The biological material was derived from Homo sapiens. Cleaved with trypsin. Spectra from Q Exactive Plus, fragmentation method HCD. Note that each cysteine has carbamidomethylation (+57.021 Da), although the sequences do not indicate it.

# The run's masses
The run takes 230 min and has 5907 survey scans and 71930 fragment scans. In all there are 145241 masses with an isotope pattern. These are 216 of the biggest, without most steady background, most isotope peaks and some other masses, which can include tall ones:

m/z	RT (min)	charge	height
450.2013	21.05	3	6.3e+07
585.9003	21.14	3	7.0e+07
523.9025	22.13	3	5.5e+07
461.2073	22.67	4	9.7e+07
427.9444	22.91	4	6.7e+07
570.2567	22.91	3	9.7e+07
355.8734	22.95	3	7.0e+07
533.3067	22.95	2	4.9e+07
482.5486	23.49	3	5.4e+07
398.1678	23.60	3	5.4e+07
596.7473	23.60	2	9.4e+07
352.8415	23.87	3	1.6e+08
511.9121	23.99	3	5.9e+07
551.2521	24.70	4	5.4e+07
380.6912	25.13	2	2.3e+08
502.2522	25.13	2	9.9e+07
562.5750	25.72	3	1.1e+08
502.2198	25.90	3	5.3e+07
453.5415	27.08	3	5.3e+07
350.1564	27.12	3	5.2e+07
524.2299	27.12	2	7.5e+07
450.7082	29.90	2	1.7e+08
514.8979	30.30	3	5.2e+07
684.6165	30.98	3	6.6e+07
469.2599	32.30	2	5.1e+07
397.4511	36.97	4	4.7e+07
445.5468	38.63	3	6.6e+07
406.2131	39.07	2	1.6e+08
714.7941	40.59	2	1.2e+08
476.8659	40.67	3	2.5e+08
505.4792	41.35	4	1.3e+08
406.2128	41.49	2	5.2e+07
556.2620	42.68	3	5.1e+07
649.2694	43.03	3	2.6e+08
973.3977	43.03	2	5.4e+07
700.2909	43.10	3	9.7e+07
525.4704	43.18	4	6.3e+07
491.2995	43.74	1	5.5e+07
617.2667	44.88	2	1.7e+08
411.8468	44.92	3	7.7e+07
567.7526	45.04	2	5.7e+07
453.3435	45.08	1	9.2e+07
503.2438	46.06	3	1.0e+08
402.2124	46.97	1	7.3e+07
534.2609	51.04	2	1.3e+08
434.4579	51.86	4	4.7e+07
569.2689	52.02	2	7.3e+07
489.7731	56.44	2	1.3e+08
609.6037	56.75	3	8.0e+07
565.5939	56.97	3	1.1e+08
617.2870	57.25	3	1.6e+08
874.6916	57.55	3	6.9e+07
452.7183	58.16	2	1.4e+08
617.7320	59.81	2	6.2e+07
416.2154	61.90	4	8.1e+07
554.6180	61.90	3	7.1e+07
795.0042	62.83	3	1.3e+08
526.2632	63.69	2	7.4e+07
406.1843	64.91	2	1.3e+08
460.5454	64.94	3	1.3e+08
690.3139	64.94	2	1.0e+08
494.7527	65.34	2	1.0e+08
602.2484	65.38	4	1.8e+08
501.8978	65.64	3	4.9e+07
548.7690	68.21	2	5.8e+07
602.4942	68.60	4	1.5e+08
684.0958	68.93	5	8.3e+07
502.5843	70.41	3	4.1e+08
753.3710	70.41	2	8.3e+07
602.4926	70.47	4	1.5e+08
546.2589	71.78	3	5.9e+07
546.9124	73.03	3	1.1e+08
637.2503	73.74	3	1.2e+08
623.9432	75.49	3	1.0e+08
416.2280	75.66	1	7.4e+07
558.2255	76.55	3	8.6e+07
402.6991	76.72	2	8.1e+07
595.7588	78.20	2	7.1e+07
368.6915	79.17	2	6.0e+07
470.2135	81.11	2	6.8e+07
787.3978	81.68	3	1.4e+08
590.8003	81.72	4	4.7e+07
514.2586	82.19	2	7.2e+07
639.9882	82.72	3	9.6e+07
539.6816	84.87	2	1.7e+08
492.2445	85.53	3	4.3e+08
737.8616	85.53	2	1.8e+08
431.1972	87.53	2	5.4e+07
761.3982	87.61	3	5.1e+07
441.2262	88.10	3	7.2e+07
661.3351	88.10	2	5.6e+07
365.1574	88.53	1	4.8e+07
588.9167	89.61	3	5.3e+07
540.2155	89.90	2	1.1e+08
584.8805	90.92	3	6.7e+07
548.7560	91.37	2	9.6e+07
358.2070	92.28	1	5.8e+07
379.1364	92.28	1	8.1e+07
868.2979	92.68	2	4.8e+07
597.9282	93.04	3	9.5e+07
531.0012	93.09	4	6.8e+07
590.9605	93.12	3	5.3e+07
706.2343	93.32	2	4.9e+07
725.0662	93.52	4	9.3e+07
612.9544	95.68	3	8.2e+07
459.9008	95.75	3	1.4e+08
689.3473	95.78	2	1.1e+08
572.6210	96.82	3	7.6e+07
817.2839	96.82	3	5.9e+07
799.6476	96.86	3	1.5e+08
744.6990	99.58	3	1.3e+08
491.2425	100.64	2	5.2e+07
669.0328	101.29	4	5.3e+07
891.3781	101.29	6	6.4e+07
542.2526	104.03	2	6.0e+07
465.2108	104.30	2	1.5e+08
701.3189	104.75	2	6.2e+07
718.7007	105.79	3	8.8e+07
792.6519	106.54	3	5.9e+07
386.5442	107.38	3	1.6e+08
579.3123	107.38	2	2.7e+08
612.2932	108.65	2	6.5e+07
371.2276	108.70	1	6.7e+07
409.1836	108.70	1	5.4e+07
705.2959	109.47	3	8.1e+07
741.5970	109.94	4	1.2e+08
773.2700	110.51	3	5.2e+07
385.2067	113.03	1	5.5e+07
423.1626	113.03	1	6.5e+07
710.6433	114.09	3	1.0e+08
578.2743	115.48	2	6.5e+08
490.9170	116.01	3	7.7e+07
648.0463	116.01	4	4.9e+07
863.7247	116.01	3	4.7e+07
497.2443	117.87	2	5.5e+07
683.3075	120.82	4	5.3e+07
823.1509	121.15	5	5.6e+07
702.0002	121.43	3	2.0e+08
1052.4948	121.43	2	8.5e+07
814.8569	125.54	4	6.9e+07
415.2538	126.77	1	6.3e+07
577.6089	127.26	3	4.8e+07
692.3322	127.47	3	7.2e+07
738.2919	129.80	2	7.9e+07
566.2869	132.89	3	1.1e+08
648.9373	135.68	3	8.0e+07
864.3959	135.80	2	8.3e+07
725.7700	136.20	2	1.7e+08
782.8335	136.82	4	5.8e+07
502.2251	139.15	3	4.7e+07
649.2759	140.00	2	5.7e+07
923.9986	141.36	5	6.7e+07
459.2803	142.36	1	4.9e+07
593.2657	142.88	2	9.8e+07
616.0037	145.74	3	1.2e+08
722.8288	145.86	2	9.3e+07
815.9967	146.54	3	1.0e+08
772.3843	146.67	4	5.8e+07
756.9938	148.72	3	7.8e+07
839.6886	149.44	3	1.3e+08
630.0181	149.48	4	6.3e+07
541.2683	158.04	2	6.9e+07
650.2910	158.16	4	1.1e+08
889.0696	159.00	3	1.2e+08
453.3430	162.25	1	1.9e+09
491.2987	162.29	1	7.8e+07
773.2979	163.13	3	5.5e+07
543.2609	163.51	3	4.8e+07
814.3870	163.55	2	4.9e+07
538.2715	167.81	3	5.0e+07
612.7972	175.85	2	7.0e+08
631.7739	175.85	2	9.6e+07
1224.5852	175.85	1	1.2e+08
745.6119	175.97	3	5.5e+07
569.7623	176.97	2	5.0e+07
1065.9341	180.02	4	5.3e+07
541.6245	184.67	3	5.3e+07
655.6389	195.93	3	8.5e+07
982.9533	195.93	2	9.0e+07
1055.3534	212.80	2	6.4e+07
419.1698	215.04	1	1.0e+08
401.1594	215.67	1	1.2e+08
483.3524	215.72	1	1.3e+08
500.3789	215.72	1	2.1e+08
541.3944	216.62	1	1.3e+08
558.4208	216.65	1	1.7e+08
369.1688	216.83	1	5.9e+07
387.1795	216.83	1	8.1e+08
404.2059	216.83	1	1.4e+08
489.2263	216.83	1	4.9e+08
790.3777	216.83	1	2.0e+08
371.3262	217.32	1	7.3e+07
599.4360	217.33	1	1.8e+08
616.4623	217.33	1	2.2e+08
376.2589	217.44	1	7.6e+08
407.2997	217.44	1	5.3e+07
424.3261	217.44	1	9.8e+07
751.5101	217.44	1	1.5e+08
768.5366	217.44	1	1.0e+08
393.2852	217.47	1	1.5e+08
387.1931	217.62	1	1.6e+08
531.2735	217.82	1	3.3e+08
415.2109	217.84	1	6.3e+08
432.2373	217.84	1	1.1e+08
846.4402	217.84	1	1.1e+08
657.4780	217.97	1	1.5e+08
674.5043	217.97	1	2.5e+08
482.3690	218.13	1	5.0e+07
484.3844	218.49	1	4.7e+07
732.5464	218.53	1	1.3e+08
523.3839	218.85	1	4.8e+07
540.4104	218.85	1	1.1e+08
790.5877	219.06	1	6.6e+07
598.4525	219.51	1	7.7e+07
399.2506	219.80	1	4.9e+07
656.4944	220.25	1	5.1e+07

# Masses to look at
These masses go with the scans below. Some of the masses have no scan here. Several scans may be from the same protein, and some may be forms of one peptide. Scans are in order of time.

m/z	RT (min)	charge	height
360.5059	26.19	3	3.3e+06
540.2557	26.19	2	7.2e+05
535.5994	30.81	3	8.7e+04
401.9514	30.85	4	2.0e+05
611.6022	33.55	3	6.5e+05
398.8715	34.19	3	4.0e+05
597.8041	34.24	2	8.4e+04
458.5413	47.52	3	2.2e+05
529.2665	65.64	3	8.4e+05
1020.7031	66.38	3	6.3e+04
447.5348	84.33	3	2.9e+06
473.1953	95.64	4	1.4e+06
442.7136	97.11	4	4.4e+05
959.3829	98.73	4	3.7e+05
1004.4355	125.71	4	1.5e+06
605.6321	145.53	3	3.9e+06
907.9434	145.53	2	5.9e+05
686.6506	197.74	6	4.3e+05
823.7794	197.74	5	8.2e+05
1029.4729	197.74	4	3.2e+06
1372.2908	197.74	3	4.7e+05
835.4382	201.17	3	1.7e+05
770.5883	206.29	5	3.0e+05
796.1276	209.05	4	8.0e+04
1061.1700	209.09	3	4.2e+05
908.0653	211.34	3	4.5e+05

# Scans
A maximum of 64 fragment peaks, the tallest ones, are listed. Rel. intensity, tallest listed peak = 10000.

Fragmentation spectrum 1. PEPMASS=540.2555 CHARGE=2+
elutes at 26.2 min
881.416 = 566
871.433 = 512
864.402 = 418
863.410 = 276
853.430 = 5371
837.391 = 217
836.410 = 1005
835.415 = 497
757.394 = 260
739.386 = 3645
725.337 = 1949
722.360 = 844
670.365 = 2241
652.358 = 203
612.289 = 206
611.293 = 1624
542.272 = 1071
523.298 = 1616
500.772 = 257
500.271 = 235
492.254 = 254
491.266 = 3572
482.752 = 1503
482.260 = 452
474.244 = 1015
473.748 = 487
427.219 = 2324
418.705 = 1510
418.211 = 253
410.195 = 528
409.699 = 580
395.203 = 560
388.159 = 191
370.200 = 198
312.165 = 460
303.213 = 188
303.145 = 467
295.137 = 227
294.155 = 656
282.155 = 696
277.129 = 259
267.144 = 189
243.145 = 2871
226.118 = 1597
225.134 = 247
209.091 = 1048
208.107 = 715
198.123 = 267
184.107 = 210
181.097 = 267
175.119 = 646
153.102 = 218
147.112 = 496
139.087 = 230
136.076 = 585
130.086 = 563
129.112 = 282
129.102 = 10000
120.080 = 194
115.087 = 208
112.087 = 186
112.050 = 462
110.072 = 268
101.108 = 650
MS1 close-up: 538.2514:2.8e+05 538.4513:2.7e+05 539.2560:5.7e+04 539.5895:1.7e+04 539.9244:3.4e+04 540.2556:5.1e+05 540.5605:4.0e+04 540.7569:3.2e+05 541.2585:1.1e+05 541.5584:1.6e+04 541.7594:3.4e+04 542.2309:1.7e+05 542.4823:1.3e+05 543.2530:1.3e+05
Shortlist: {"KNS(+79.97)FGYRK": "99%"}
Source protein: La-related protein 4B (LARP4B, Q92615)
Peak labels:
ion	m/z
a1	101.108
imm. R-NH3	112.087
imm. F	120.080
y1-H2O	129.102
imm. R	129.112
y1-NH3	130.086
imm. Y	136.076
y1	147.112
b2-H2O	225.134
b2-NH3	226.118
b2	243.145
y2	303.213
b3-H3PO4	312.165
y6-H3PO4++	370.200
b7-H3PO4++	418.211
y7-H3PO4++	427.219
parent-H3PO4++	491.266
y4	523.298
y5	670.365
y6-H3PO4	739.386
b7-H3PO4	835.415
y7-H3PO4	853.430

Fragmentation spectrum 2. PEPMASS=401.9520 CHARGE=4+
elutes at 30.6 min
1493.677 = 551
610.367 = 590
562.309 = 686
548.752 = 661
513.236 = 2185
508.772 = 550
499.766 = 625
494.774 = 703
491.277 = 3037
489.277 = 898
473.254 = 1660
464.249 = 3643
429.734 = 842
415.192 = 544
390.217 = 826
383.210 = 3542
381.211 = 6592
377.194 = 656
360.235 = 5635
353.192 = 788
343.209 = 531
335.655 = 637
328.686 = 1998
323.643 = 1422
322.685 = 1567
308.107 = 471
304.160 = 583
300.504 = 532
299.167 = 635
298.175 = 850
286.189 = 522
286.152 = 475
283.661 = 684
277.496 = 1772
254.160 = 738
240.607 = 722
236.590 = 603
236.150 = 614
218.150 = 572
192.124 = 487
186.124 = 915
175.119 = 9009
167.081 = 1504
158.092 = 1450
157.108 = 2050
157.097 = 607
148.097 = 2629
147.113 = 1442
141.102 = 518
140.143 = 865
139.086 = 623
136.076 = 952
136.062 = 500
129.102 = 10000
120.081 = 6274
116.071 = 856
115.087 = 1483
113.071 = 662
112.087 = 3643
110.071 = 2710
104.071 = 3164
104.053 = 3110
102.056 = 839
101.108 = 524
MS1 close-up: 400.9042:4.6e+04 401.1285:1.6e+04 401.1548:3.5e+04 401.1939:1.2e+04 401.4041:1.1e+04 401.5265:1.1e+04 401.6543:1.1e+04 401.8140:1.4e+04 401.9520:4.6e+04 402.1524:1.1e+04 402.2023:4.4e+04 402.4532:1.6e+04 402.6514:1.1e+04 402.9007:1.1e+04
Shortlist: {"RPAGGRPS(+79.97)PSAMGKR": "85%", "RPAGGRPSPS(+79.97)AMGKR": "15%"}
Localization is not certain.
Source protein: La-related protein 4B (LARP4B, Q92615)
Peak labels under the best match:
ion	m/z
imm. K	101.108
imm. M	104.053
imm. R-NH3	112.087
y1-H2O	157.108
y1-NH3	158.092
y1	175.119
b2-H2O	236.150
b2	254.160
y2-NH3	286.189
b6++	298.175
y3-NH3	343.209
y3	360.235
b8-H3PO4++	381.211
b9-H3PO4++	429.734
b10-H3PO4++	473.254
y4	491.277
b11-H3PO4++	508.772
b10-H2O++	513.236
b11-H2O++	548.752
y5	562.309

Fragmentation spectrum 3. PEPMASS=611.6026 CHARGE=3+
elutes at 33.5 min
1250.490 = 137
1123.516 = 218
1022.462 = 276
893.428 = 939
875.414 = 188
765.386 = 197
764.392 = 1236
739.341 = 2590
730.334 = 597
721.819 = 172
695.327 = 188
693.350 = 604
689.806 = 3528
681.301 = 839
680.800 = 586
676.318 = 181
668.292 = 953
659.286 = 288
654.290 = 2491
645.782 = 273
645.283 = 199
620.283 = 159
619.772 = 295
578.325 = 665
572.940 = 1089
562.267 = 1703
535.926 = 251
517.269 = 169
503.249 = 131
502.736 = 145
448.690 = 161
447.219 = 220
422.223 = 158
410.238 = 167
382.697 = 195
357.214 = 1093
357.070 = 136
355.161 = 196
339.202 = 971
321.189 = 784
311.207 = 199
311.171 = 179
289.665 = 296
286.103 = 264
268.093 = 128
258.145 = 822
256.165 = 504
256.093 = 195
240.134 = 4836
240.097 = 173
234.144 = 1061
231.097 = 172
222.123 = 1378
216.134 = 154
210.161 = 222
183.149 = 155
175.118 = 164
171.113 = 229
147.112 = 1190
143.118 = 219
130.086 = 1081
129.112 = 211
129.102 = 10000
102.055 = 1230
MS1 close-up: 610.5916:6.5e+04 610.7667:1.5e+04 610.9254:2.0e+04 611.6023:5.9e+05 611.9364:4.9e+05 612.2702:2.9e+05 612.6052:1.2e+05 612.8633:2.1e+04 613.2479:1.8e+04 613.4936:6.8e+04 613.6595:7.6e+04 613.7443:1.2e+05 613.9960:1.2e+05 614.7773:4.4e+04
Shortlist: {"EKVAS(+79.97)DTEEADRTSSK": "99%"}
Source protein: Arginine-glutamic acid dipeptide repeats protein (RERE, Q9P2R6)
Peak labels:
ion	m/z
a1	102.055
y1-H2O	129.102
imm. R	129.112
y1-NH3	130.086
internal-VA-CO	143.118
y1	147.112
internal-VA	171.113
y2-H2O	216.134
internal-TE	231.097
y2	234.144
b2-H2O	240.134
b2	258.145
y5++	289.665
b3-H2O	339.202
b3	357.214
y7++	382.697
b4-H2O	410.238
y4	422.223
y8++	447.219
y9-H2O++	502.736
y10++	562.267
y5	578.325
y11++	619.772
y12-H3PO4++	654.290
y6-NH3	676.318
y13-H3PO4++	689.806
y6	693.350
y14-H3PO4++	739.341
y7	764.392
y8-H2O	875.414
y8	893.428
y9	1022.462
y10	1123.516

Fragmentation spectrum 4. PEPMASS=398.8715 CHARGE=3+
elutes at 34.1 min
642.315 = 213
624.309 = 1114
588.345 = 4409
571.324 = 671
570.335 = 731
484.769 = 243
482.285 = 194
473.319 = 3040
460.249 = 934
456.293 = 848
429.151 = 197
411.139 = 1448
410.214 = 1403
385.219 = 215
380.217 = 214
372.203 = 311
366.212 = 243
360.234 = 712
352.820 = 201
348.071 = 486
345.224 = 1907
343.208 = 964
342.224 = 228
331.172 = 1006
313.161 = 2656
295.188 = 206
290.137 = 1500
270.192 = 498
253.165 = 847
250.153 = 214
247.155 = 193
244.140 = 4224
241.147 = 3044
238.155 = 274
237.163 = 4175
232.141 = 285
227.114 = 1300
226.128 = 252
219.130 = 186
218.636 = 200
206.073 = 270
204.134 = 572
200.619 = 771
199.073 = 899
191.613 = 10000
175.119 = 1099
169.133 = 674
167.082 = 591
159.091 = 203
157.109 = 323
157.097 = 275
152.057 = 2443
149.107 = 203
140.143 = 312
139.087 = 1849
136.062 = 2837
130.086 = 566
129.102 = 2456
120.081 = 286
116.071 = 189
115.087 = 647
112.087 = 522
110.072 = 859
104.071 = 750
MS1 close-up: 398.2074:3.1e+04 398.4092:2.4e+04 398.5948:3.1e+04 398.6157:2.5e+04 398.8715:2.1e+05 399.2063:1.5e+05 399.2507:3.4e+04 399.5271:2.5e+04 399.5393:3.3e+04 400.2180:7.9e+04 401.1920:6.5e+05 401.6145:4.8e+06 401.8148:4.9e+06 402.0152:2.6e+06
Shortlist: {"SRS(+79.97)PVDLRGK": "99%"}
Source protein: Serine/threonine-protein kinase PRP4 homolog (PRP4K, Q13523)
Peak labels:
ion	m/z
imm. R-NH3	112.087
y1-H2O	129.102
y1-NH3	130.086
y2	204.134
b3++	206.073
b2-H2O	226.128
b2-NH3	227.114
y4++	237.163
b2	244.140
internal-LR	270.192
b3-H3PO4	313.161
y3-H2O	342.224
y3-NH3	343.208
y3	360.234
parent-H3PO4+++	366.212
internal-DLR	385.219
b4-H3PO4	410.214
b3	411.139
y4-NH3	456.293
y4	473.319
y5-H2O	570.335
y5-NH3	571.324
y5	588.345
b6-H3PO4	624.309

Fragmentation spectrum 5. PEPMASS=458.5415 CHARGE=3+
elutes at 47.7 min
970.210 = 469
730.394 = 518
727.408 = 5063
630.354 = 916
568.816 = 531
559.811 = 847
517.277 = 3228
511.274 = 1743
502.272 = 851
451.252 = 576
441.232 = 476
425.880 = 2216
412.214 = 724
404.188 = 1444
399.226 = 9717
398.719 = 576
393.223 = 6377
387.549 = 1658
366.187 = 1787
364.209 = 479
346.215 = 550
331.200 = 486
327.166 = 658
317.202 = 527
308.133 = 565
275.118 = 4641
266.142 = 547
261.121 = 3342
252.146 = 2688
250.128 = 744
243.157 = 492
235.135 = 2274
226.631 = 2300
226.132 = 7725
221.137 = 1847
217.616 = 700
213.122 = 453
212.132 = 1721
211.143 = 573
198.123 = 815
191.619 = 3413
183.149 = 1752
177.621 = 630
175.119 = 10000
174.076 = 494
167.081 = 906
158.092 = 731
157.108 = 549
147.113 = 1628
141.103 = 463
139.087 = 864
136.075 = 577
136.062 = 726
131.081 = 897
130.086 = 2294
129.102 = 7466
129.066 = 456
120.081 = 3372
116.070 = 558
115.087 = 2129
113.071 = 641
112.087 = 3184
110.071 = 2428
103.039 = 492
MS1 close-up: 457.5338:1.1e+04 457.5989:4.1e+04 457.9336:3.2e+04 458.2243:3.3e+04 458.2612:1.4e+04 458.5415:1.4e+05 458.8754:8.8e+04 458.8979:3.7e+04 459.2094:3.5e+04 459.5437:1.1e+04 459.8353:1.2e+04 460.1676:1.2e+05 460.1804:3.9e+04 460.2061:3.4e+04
Shortlist: {"RS(+79.97)RS(+79.97)PLLNDR": "99%"}
Source protein: Serine/threonine-protein kinase PRP4 homolog (PRP4K, Q13523)
Peak labels:
ion	m/z
imm. R-NH3	112.087
y1-H2O	157.108
y1-NH3	158.092
y1	175.119
b3-H3PO4++	191.619
b2-H3PO4	226.132
b4-H3PO4++	275.118
y6++	364.209
y7-H3PO4++	398.719
y3	404.188
parent-H3PO4+++	425.880
y4	517.277
y5	630.354
y6	727.408

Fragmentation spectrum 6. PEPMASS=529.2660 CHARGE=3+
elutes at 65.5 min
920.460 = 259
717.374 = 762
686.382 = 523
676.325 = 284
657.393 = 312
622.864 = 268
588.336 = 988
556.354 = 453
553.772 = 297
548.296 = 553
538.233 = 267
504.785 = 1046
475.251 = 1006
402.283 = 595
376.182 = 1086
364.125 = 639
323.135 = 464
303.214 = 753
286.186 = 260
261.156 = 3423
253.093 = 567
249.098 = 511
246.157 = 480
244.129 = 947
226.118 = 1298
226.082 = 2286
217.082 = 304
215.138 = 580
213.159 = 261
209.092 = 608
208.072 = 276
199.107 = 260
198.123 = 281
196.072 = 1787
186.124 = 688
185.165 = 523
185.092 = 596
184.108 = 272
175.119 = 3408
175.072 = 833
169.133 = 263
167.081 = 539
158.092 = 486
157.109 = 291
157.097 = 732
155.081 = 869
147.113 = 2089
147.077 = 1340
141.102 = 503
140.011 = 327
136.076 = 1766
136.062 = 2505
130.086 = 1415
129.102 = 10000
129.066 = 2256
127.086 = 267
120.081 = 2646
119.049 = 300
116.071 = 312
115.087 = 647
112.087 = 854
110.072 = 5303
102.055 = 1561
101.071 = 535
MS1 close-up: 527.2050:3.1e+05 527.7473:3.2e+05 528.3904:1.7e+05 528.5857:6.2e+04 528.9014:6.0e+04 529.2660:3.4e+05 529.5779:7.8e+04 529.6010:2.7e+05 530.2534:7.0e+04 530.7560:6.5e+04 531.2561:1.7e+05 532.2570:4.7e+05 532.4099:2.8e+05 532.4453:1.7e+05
Shortlist: {"SSS(+79.97)TKGKLELVDNK": "75%", "S(+79.97)SSTKGKLELVDNK": "10%", "SSST(+79.97)KGKLELVDNK": "10%", "SS(+79.97)STKGKLELVDNK": "5%"}
Localization is not certain.
Source protein: Serine/threonine-protein kinase PRP4 homolog (PRP4K, Q13523)
Peak labels under the best match:
ion	m/z
imm. E	102.055
y1-H2O	129.102
y1-NH3	130.086
a2	147.077
y1	147.113
b2	175.072
y2-NH3	244.129
y2	261.156
y3	376.182
y4	475.251
y5	588.336
y11++	622.864
y6	717.374

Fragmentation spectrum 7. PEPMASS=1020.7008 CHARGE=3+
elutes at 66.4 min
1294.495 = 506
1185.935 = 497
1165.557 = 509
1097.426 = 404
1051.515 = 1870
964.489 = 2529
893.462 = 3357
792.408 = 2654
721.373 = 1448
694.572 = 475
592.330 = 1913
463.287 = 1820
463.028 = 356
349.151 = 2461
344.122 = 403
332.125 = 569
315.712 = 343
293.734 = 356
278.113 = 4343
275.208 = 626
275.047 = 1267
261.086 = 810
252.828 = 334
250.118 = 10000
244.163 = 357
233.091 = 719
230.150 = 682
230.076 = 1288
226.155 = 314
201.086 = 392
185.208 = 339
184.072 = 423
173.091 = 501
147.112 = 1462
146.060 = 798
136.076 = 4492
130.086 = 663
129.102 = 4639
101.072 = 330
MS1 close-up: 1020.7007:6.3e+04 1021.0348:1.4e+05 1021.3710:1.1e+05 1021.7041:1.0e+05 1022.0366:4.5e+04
Shortlist: {"NYAES(+79.97)DHS(+79.97)EDEDNDNNSATAEESTKK": "80%", "NYAES(+79.97)DHSEDEDNDNNS(+79.97)ATAEESTKK": "5%", "another sequence or form": "15%"}
Localization is not certain.
Source protein: Arginine-glutamic acid dipeptide repeats protein (RERE, Q9P2R6)
Peak labels under the best match:
ion	m/z
y1-H2O	129.102
y1-NH3	130.086
imm. Y	136.076
y1	147.112
internal-AT	173.091
internal-AE	201.086
internal-DN	230.076
internal-TK	230.150
a2	250.118
b2-NH3	261.086
y2	275.208
b2	278.113
b3-NH3	332.125
internal-NDN	344.122
b3	349.151
y4	463.287
y5	592.330
y6	721.373
y7	792.408
y8	893.462
y9	964.489
y10	1051.515
y11	1165.557

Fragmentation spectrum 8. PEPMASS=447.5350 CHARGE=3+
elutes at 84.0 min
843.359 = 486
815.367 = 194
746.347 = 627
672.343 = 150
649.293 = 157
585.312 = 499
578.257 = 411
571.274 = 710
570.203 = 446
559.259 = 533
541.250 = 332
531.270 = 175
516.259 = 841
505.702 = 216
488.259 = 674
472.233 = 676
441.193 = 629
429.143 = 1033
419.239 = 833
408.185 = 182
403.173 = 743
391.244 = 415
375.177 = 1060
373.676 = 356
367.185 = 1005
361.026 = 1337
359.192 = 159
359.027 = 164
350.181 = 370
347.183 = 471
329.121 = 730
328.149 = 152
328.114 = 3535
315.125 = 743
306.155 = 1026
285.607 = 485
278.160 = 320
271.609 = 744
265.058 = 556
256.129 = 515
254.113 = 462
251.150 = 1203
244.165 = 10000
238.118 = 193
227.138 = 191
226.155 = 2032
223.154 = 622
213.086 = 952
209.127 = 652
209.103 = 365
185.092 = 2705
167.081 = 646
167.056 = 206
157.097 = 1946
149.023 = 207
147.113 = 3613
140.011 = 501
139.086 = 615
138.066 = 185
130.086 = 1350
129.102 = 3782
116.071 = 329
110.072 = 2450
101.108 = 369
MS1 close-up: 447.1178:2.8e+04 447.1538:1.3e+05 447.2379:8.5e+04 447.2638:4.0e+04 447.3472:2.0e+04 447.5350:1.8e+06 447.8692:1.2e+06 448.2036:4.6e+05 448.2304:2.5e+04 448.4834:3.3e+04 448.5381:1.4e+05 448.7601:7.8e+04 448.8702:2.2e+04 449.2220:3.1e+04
Shortlist: {"S(+79.97)PSPAHLPDDPK": "80%", "SPS(+79.97)PAHLPDDPK": "15%"}
Localization is not certain.
Source protein: La-related protein 4B (LARP4B, Q92615)
Peak labels under the best match:
ion	m/z
imm. K	101.108
imm. H	110.072
y1-H2O	129.102
y1-NH3	130.086
a1	140.011
y1	147.113
b2-H3PO4	167.081
y2-H2O	226.155
y2-NH3	227.138
internal-SPA-H2O	238.118
y2	244.165
b3-H3PO4	254.113
internal-SPA	256.129
b2	265.058
internal-PAH	306.155
internal-PDD	328.114
b6++	329.121
y3	359.192
internal-PAHL	419.239
b6-H3PO4	559.259
y5	571.274
b7-H3PO4	672.343

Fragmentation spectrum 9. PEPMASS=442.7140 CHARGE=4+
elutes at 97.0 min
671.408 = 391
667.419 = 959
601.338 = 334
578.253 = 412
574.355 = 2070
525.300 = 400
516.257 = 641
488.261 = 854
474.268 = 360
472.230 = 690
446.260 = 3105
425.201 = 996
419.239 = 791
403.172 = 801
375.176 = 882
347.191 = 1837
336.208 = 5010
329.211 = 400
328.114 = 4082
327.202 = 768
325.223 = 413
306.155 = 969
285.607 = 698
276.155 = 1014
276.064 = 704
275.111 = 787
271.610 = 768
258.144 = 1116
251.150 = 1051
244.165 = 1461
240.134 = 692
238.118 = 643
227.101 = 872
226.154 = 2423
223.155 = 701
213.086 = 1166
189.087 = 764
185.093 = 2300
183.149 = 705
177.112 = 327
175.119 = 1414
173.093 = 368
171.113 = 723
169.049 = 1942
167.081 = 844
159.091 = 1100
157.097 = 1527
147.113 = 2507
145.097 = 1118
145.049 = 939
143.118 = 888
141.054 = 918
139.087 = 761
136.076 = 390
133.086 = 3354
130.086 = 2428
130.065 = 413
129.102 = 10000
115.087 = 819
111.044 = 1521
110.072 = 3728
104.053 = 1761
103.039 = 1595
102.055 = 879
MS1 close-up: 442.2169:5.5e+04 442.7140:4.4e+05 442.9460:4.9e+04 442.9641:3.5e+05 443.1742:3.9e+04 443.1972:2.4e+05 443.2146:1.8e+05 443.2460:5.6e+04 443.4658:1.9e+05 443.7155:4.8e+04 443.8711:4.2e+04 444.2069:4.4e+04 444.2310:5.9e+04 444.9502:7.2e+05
Shortlist: {"SPS(+79.97)PAHLPDDPKVAEK": "60%", "S(+79.97)PSPAHLPDDPKVAEK": "25%"}
Localization is not certain.
Source protein: La-related protein 4B (LARP4B, Q92615)
Peak labels under the best match:
ion	m/z
imm. E	102.055
imm. H	110.072
y1-H2O	129.102
y1-NH3	130.086
y1	147.113
a2	157.097
b2-H2O	167.081
b2	185.093
y2-H2O	258.144
y2	276.155
internal-PAH	306.155
internal-PKV	325.223
y6-H2O++	327.202
internal-PDD	328.114
y6++	336.208
y3	347.191
internal-PAHL	419.239
y4	446.260
internal-PKVAE	525.300
y5	574.355
y6	671.408

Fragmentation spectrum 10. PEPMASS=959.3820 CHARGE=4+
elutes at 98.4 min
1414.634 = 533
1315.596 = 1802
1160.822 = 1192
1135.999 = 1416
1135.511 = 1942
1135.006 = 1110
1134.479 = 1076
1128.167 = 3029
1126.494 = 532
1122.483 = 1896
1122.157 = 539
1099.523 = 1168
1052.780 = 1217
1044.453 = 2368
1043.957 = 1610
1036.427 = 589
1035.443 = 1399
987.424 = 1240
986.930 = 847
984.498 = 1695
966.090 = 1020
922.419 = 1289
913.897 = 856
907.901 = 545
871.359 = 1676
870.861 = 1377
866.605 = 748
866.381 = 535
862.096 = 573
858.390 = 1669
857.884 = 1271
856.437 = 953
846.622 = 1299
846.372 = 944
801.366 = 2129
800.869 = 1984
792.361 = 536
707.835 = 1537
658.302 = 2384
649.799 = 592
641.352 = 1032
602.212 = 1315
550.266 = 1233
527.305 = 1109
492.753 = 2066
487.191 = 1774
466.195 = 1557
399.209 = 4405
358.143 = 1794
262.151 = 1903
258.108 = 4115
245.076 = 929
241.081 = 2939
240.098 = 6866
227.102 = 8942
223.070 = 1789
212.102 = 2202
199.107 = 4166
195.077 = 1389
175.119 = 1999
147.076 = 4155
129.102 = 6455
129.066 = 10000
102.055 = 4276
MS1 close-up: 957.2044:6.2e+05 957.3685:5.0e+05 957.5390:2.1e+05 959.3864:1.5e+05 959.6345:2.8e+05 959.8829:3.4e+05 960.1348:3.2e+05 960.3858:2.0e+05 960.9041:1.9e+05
Shortlist: {"EQPEMEDANS(+79.97)EKS(+79.97)INEENGEVSEDQSQNKHSR": "99%"}
Source protein: Serine/threonine-protein kinase PRP4 homolog (PRP4K, Q13523)
Peak labels:
ion	m/z
a1	102.055
y1	175.119
internal-PE-CO	199.107
internal-PE	227.102
b2-H2O	240.098
b2-NH3	241.081
internal-ED	245.076
b2	258.108
y2	262.151
internal-PEM	358.143
y3	399.209
b4-H2O	466.195
y8++	492.753
y4	527.305
y9++	550.266
internal-PEMED	602.212
y5	641.352
y11++	658.302
y12++	707.835
y14-NH3++	792.361
y14++	800.869
y14++ M+1	801.366
y7	856.437
y15++	857.884
y15++ M+1	858.390
y16-NH3++	913.897
y16++	922.419
y8	984.498
y17++	986.930
y17++ M+1	987.424
y18-NH3++	1035.443
y18++	1043.957
y18++ M+1	1044.453
y9	1099.523
y20-H3PO4++	1135.006
y20-H3PO4++ M+1	1135.511
y11	1315.596

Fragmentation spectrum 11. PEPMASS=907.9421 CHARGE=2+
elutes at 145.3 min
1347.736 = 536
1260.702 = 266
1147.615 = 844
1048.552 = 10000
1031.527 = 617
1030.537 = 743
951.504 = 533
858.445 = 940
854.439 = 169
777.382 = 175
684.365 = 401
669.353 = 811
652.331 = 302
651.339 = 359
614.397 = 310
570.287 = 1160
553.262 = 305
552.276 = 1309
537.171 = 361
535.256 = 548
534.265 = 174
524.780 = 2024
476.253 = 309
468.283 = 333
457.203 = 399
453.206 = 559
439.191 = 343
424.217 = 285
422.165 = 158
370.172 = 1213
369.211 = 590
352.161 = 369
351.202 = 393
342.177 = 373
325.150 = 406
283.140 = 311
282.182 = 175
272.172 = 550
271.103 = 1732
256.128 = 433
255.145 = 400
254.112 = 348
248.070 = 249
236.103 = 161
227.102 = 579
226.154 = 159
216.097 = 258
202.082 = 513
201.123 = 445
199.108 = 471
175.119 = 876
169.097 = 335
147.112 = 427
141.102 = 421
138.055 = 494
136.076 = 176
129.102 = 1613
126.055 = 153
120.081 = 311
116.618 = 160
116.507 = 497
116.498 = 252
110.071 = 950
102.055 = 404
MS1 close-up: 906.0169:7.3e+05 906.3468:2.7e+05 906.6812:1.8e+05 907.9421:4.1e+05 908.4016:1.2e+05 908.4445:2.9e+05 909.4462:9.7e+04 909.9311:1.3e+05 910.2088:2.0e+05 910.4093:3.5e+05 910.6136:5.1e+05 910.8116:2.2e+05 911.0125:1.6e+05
Shortlist: {"SNS(+79.97)VSLVPPGSSHTLPR": "90%", "S(+79.97)NSVSLVPPGSSHTLPR": "5%"}
Localization is not certain.
Source protein: Rapamycin-insensitive companion of mTOR (RICTOR, Q6R327)
Peak labels under the best match:
ion	m/z
imm. H	110.071
y1	175.119
internal-SL	201.123
b2	202.082
y2-NH3	255.145
b3-H3PO4	271.103
y2	272.172
internal-VPPG	351.202
b4-H3PO4	370.172
b5-H3PO4	457.203
y9++	476.253
y10++	524.780
b5-H2O	537.171
b6-H3PO4	570.287
b7-H3PO4	669.353
y8	854.439
y9	951.504
y10-H2O	1030.537
y10-NH3	1031.527
y10	1048.552
y11	1147.615
y12	1260.702
y13	1347.736

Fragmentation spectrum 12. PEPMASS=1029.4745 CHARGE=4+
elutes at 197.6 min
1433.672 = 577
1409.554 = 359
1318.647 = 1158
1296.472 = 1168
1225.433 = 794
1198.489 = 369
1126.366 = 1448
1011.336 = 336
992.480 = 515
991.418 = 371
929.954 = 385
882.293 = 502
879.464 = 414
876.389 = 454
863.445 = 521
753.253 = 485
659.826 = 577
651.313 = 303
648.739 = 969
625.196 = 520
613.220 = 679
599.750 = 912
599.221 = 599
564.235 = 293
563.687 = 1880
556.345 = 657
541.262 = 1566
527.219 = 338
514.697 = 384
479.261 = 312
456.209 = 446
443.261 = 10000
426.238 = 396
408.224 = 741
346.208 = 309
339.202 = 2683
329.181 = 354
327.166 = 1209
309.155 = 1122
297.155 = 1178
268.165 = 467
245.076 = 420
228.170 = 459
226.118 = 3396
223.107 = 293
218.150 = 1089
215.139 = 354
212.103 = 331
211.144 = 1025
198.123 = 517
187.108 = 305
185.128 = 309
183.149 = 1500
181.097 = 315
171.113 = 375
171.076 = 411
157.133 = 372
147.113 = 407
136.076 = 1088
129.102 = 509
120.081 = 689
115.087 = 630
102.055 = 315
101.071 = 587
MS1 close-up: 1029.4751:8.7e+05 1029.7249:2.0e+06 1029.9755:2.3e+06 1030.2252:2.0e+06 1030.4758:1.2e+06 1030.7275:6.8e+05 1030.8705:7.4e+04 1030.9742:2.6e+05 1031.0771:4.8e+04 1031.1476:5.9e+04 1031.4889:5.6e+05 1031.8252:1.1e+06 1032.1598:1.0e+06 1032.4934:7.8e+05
Shortlist: {"ARDS(+79.97)DGAEEDVALTSYGTPIQPQTVDPTQECFIPQAK": "99%"}
Source protein: G-protein coupled receptor family C group 5 member D (GPRC5D, Q9NZD1)
Peak labels:
ion	m/z
imm. Q	101.071
imm. E	102.055
imm. F	120.081
y1-H2O	129.102
imm. Y	136.076
y1	147.113
internal-AL-CO	157.133
internal-VA	171.113
internal-PI-CO	183.149
internal-AL	185.128
internal-QP-CO	198.123
internal-PI	211.144
internal-LT	215.139
y2	218.150
internal-QP	226.118
internal-ED	245.076
internal-PQA	297.155
internal-PQT-H2O	309.155
internal-PQT	327.166
y3-NH3	329.181
internal-PIQ	339.202
y3	346.208
y4-NH3	426.238
y4	443.261
internal-PTQE	456.209
b10-H3PO4++	514.697
b5-H3PO4	527.219
internal-PQTVD	541.262
y5	556.345
b10++	563.687
b11-H3PO4++	564.235
b12-H3PO4++	599.750
b11++	613.220
b5	625.196
b12++	648.739
y11-NH3++	651.313
y11++	659.826
b7	753.253
y7	863.445
b8	882.293
y16++	929.954
y8	992.480
b9	1011.336
b10	1126.366
b12-H3PO4	1198.489
b11	1225.433
b12	1296.472
y11	1318.647
b13	1409.554
y12	1433.672

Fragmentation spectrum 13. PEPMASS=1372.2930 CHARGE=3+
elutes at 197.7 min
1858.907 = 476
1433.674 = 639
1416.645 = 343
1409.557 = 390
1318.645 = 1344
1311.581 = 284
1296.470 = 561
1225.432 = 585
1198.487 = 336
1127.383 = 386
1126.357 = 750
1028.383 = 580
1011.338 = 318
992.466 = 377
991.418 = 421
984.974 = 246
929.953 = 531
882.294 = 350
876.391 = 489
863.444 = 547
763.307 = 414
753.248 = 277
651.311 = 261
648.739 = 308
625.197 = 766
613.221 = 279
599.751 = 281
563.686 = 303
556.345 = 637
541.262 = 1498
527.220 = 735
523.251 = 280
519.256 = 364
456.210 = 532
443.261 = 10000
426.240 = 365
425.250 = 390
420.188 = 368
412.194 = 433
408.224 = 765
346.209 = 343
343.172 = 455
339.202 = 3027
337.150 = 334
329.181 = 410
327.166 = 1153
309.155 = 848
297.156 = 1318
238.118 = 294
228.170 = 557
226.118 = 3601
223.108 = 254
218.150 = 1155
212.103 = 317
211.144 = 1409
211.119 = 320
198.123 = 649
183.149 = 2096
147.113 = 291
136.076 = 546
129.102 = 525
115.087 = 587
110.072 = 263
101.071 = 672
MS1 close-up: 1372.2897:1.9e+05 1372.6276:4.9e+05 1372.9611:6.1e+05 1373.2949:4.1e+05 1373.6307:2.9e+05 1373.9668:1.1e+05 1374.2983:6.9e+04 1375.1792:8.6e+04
Same neutral mass as scan 12, at another charge and at about the same time. Shared peaks include scan 12's y2, y3, y4, y5, y7, y11, y12 and y16++.
Shortlist: {"ARDS(+79.97)DGAEEDVALTSYGTPIQPQTVDPTQECFIPQAK": "99%"}
Source protein: G-protein coupled receptor family C group 5 member D (GPRC5D, Q9NZD1)
Peak labels:
ion	m/z
imm. Q	101.071
y1-H2O	129.102
imm. Y	136.076
y1	147.113
internal-PI-CO	183.149
internal-QP-CO	198.123
b2-NH3	211.119
internal-PI	211.144
y2	218.150
internal-QP	226.118
internal-PQA	297.156
internal-PQT-H2O	309.155
internal-PQT	327.166
y3-NH3	329.181
internal-PIQ	339.202
b3	343.172
y3	346.209
b4-H3PO4	412.194
y4-H2O	425.250
y4	443.261
internal-PTQE	456.210
b5-H3PO4	527.220
internal-PQTVD	541.262
y5	556.345
b10++	563.686
b12-H3PO4++	599.751
b11++	613.221
b5	625.197
b12++	648.739
y11-NH3++	651.311
b7	753.248
internal-PTQECF	763.307
y7	863.444
b8	882.294
y16++	929.953
y17-H2O++	984.974
b9	1011.338
b10-H3PO4	1028.383
b10	1126.357
b12-H3PO4	1198.487
b11	1225.432
b12	1296.470
b13-H3PO4	1311.581
y11	1318.645
b13	1409.557
y12-NH3	1416.645
y12	1433.674
y16	1858.907

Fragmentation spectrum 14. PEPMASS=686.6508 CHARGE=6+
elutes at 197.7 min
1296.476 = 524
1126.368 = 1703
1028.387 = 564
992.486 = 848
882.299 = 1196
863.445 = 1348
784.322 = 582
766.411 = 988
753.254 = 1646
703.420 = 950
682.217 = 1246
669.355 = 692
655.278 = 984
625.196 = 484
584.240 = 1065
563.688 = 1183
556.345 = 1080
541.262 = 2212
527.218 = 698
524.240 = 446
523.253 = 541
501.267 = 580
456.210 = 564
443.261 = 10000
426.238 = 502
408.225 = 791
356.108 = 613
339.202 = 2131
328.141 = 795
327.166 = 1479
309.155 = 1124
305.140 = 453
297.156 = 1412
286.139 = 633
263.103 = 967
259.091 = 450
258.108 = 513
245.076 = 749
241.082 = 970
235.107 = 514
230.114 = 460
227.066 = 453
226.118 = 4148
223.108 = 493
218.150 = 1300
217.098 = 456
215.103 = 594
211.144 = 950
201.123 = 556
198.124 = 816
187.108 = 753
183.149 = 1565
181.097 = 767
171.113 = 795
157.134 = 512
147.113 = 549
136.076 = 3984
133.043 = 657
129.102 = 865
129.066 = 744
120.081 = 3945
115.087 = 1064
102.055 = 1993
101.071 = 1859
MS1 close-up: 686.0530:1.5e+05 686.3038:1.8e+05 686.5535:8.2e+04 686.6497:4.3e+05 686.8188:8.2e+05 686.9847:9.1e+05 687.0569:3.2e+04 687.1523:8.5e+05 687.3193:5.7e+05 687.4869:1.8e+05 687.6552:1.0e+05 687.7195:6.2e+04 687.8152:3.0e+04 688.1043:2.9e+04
The same neutral mass as scan 13, at another charge and at about the same time. Shared peaks include scan 13's b10, b10++, b12, y1, y2, y4, y5 and y7.
Shortlist: {"ARDS(+79.97)DGAEEDVALTSYGTPIQPQTVDPTQECFIPQAK": "90%"}
Source protein: G-protein coupled receptor family C group 5 member D (GPRC5D, Q9NZD1)
Peak labels:
ion	m/z
imm. Q	101.071
imm. E	102.055
imm. F	120.081
internal-GA	129.066
y1-H2O	129.102
imm. C(cam)	133.043
imm. Y	136.076
y1	147.113
internal-VA	171.113
internal-PI-CO	183.149
internal-DV-CO	187.108
internal-QP-CO	198.124
y2-NH3	201.123
internal-PI	211.144
internal-DV	215.103
y2	218.150
internal-QP	226.118
internal-ED-H2O	227.066
internal-QT	230.114
internal-EE-H2O	241.082
internal-ED	245.076
internal-QE	258.108
internal-EE	259.091
internal-DVA	286.139
internal-PQA	297.156
internal-PQT-H2O	309.155
internal-PQT	327.166
b7-H3PO4++	328.141
internal-PIQ	339.202
y4-NH3	426.238
y4	443.261
internal-PTQE	456.210
b5-H3PO4	527.218
internal-PQTVD	541.262
y5	556.345
b10++	563.688
b6-H3PO4	584.240
b5	625.196
b7-H3PO4	655.278
b6	682.217
y6	703.420
b7	753.254
b8-H3PO4	784.322
y7	863.445
b8	882.299
y8	992.486
b10-H3PO4	1028.387
b10	1126.368
b12	1296.476

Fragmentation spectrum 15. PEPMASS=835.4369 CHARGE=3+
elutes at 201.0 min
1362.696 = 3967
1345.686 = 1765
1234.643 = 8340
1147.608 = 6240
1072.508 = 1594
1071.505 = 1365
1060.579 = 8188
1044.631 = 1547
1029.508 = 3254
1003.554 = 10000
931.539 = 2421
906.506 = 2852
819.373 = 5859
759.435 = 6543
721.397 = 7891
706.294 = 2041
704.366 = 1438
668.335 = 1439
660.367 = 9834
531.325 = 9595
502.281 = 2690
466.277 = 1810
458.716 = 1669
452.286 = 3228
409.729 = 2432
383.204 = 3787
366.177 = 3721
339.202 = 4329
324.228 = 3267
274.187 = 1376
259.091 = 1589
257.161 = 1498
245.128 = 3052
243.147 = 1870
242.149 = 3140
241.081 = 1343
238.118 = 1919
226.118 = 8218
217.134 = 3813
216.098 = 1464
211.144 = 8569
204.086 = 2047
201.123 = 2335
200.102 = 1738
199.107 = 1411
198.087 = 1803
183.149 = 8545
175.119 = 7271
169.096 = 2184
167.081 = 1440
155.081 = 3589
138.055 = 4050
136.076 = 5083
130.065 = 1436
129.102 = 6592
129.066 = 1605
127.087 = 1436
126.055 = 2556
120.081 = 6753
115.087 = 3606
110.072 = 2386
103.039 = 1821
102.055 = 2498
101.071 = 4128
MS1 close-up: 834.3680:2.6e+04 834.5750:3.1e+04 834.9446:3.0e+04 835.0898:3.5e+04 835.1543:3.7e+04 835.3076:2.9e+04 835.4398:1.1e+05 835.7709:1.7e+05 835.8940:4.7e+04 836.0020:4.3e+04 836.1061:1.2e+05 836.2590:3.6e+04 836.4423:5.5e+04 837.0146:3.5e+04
Shortlist: {"KNS(+79.97)APQLPLLQSSGPFVEGSIVR": "99%"}
Source protein: Structural maintenance of chromosomes protein 5 (SMC5, Q8IY18)
Peak labels:
ion	m/z
imm. Q	101.071
imm. E	102.055
imm. F	120.081
internal-GP-CO	127.087
internal-GP	155.081
internal-AP	169.096
y1	175.119
internal-LP-CO	183.149
internal-QS-H2O	198.087
internal-SI	201.123
internal-LP	211.144
internal-QS	216.098
internal-PF-CO	217.134
b2-NH3	226.118
internal-QL	242.149
b2	243.147
internal-PF	245.128
y2-NH3	257.161
y2	274.187
internal-LPL	324.228
internal-PQL	339.202
b4-H3PO4	383.204
b8-H3PO4++	409.729
internal-QLPL	452.286
b8++	458.716
b9-H3PO4++	466.277
y9++	502.281
y5	531.325
y6	660.367
b6	706.294
b7-H3PO4	721.397
y7	759.435
b7	819.373
y8	906.506
b9-H3PO4	931.539
y9	1003.554
b9	1029.508
y10	1060.579
y11	1147.608
y12	1234.643
y13-NH3	1345.686
y13	1362.696

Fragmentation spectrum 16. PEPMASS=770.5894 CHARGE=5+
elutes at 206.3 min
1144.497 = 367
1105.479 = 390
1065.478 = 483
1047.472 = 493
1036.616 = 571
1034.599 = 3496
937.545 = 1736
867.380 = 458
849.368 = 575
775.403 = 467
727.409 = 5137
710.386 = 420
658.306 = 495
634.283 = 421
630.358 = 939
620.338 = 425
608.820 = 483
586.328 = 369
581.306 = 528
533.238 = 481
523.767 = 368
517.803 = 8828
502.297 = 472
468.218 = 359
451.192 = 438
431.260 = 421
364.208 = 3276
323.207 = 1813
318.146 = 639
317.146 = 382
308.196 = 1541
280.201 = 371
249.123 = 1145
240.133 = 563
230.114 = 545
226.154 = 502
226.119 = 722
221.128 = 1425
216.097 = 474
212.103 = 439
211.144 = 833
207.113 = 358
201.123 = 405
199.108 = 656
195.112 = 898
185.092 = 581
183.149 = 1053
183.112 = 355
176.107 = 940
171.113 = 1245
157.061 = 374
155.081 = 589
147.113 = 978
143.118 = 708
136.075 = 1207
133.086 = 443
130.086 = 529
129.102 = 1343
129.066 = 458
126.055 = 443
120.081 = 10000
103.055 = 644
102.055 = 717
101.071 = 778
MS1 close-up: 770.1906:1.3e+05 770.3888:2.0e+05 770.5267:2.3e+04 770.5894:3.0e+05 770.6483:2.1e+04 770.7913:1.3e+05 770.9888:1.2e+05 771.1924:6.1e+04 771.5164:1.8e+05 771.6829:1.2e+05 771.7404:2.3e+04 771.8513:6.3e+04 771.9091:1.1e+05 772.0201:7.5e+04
Shortlist: {"FTSSQTQSPTPPKPPS(+79.97)PSFELGLSSFPPLPGAAGNLK picked at isotope +2": "40%", "FTSSQTQSPTPPKPPSPSFELGLS(+79.97)SFPPLPGAAGNLK picked at isotope +2": "10%", "FTSSQTQSPT(+79.97)PPKPPSPSFELGLSSFPPLPGAAGNLK picked at isotope +2": "10%", "FTSSQTQSPTPPKPPSPS(+79.97)FELGLSSFPPLPGAAGNLK picked at isotope +2": "10%", "another sequence or form": "30%"}
Localization is not certain.
Source protein: La-related protein 4B (LARP4B, Q92615), if the peptide is right
Peak labels under the best match:
ion	m/z
imm. Q	101.071
imm. E	102.055
imm. F	120.081
internal-GA	129.066
y1-H2O	129.102
y1-NH3	130.086
internal-LG-CO	143.118
y1	147.113
internal-PG	155.081
internal-LG	171.113
internal-LS-H2O	183.112
internal-PL-CO	183.149
internal-SP	185.092
internal-PP	195.112
internal-PT	199.108
internal-LS	201.123
internal-PL	211.144
internal-QT-H2O	212.103
internal-SQ	216.097
a2	221.128
internal-PGA	226.119
internal-PK	226.154
internal-QT	230.114
b2	249.123
internal-PPL	308.196
internal-SQT	317.146
b3-H2O	318.146
internal-PPK	323.207
y8++	364.208
y4	431.260
internal-PGAAGN	468.218
y5	502.297
y11++	517.803
b5-H2O	533.238
y7	630.358
b6-H2O	634.283
y8-NH3	710.386
y8	727.409
b8-H2O	849.368
b8	867.380
y10	937.545
y11	1034.599
b10-H2O	1047.472
b10	1065.478

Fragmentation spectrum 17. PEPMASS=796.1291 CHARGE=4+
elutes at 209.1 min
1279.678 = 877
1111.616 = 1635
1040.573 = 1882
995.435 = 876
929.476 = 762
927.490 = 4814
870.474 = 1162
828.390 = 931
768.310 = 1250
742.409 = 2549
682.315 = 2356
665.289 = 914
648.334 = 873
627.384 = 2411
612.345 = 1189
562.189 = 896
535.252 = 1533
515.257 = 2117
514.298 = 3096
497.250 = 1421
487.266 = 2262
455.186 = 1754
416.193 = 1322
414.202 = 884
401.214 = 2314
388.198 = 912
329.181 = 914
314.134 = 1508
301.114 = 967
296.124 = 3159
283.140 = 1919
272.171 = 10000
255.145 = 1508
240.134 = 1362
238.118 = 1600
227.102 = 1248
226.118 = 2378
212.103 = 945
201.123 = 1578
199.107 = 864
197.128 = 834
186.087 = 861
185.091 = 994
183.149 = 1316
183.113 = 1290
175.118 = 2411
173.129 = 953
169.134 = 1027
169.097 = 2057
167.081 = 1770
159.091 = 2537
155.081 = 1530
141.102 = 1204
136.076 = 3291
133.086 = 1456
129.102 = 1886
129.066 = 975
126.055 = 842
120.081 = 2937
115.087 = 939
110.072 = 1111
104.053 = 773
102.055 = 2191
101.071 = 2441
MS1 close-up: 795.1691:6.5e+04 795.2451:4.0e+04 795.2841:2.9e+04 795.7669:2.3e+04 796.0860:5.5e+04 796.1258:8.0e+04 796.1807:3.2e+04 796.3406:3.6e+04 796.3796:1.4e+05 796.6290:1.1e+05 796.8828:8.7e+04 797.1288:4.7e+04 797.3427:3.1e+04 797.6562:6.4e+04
Shortlist: {"VTAGWPSEPGQGDLNPES(+79.97)PAALGQDLLEPR": "98%"}
Source protein: Ras-responsive element-binding protein 1 (RREB1, Q92766)
Peak labels:
ion	m/z
imm. Q	101.071
imm. E	102.055
internal-AG	129.066
internal-PA-CO	141.102
internal-PG	155.081
imm. W	159.091
internal-PS-H2O	167.081
internal-PA	169.097
a2	173.129
y1	175.118
b2-H2O	183.113
internal-PS	185.091
internal-GQ	186.087
internal-EP-CO	199.107
b2	201.123
internal-NP	212.103
internal-EP	227.102
internal-PAA	240.134
y2-NH3	255.145
y2	272.171
internal-PGQ	283.140
internal-PSE-H2O	296.124
internal-QGD	301.114
internal-PSE	314.134
b4	329.181
y3	401.214
internal-TAGW	416.193
internal-PGQGD	455.186
a5	487.266
b5-H2O	497.250
y4	514.298
b5	515.257
internal-PES(+79.97)PA	562.189
y5	627.384
y6	742.409
b8	828.390
y7	870.474
y8	927.490
y9	1040.573
y10	1111.616

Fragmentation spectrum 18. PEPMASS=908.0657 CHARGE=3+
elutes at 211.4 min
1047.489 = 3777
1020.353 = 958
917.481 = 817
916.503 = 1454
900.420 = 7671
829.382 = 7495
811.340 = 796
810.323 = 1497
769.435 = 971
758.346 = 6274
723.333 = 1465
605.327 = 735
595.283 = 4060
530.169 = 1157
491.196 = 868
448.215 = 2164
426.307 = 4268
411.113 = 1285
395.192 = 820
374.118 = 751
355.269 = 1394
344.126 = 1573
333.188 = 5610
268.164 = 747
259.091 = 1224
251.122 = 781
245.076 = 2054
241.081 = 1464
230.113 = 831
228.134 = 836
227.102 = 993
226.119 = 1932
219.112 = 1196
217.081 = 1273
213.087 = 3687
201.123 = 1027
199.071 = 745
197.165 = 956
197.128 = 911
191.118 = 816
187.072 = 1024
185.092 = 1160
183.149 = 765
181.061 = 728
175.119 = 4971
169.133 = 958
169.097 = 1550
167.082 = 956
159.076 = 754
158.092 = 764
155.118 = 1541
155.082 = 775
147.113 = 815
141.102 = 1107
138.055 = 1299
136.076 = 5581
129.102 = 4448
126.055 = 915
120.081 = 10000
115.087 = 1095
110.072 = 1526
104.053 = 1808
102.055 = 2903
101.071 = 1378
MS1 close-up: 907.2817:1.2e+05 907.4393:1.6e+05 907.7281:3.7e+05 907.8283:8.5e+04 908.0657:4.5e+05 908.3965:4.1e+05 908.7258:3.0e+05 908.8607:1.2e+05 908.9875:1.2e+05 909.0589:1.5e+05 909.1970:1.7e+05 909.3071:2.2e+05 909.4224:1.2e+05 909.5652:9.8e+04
Shortlist: {"KLLAPDMFTES(+79.97)DDMFAAYFDSAR picked at isotope +1": "55%", "KLLAPDMFT(+79.97)ESDDMFAAYFDSAR picked at isotope +1": "40%"}
Localization is not certain.
Source protein: Serine/threonine-protein kinase PRP4 homolog (PRP4K, Q13523)
Peak labels under the best match:
ion	m/z
imm. E	102.055
imm. M	104.053
imm. F	120.081
imm. Y	136.076
internal-AP-CO	141.102
y1-NH3	158.092
internal-SA	159.076
internal-AP	169.097
b3-H2O++	169.133
y1	175.119
internal-PD-CO	185.092
internal-FA-CO	191.118
internal-PD	213.087
internal-FA	219.112
y3	333.188
internal-PDM	344.126
b3	355.269
b4	426.307
y4	448.215
internal-PDMF	491.196
y5	595.283
b13-H3PO4++	723.333
y6	758.346
y7	829.382
y8	900.420
b8	916.503
y9	1047.489

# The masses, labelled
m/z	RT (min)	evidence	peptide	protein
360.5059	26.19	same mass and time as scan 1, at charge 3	KNS(+79.97)FGYRK	LARP4B
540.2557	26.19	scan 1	KNS(+79.97)FGYRK	LARP4B
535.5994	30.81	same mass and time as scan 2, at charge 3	RPAGGRPS(+79.97)PSAMGKR (site uncertain)	LARP4B
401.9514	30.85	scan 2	RPAGGRPS(+79.97)PSAMGKR (site uncertain)	LARP4B
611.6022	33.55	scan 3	EKVAS(+79.97)DTEEADRTSSK	RERE
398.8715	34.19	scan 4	SRS(+79.97)PVDLRGK	PRP4K
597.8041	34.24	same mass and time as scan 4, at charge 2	SRS(+79.97)PVDLRGK	PRP4K
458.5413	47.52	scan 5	RS(+79.97)RS(+79.97)PLLNDR	PRP4K
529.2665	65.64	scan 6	SSS(+79.97)TKGKLELVDNK (site uncertain)	PRP4K
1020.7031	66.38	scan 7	NYAES(+79.97)DHS(+79.97)EDEDNDNNSATAEESTKK (site uncertain)	RERE
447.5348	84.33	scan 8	S(+79.97)PSPAHLPDDPK (site uncertain)	LARP4B
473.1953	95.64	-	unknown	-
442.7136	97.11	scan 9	SPS(+79.97)PAHLPDDPKVAEK (site uncertain)	LARP4B
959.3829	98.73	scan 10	EQPEMEDANS(+79.97)EKS(+79.97)INEENGEVSEDQSQNKHSR	PRP4K
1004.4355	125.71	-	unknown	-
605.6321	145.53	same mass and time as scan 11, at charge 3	SNS(+79.97)VSLVPPGSSHTLPR (site uncertain)	RICTOR
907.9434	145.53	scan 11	SNS(+79.97)VSLVPPGSSHTLPR (site uncertain)	RICTOR
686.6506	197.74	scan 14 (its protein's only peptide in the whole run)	ARDS(+79.97)DGAEEDVALTSYGTPIQPQTVDPTQECFIPQAK	GPRC5D (rests on one peptide)
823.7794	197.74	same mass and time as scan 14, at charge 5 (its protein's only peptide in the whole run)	ARDS(+79.97)DGAEEDVALTSYGTPIQPQTVDPTQECFIPQAK	GPRC5D (rests on one peptide)
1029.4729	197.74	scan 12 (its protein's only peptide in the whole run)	ARDS(+79.97)DGAEEDVALTSYGTPIQPQTVDPTQECFIPQAK	GPRC5D (rests on one peptide)
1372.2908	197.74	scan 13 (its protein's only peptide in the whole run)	ARDS(+79.97)DGAEEDVALTSYGTPIQPQTVDPTQECFIPQAK	GPRC5D (rests on one peptide)
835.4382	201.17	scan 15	KNS(+79.97)APQLPLLQSSGPFVEGSIVR	SMC5
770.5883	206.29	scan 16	FTSSQTQSPTPPKPPS(+79.97)PSFELGLSSFPPLPGAAGNLK picked at isotope +2 (only a guess)	LARP4B, if the peptide is right
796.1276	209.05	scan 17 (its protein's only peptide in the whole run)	VTAGWPSEPGQGDLNPES(+79.97)PAALGQDLLEPR	RREB1 (rests on one peptide)
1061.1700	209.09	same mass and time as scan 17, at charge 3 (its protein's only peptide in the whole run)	VTAGWPSEPGQGDLNPES(+79.97)PAALGQDLLEPR	RREB1 (rests on one peptide)
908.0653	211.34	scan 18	KLLAPDMFTES(+79.97)DDMFAAYFDSAR picked at isotope +1 (site uncertain)	PRP4K

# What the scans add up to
- Scans 1, 2, 8 and 9: 4 peptides of La-related protein 4B (LARP4B, Q92615). These scans cover residues 496-503, 599-614 and 711-725 of its 738 residues. Scan 16 may belong here too.
- Scans 3 and 7: 2 peptides of Arginine-glutamic acid dipeptide repeats protein (RERE, Q9P2R6). These scans cover residues 49-74 and 652-667 of its 1566 residues.
- Scans 4, 5, 6, 10 and 18: 5 peptides of Serine/threonine-protein kinase PRP4 homolog (PRP4K, Q13523). These scans cover residues 11-42, 164-177, 292-301, 365-374 and 626-648 of its 1007 residues.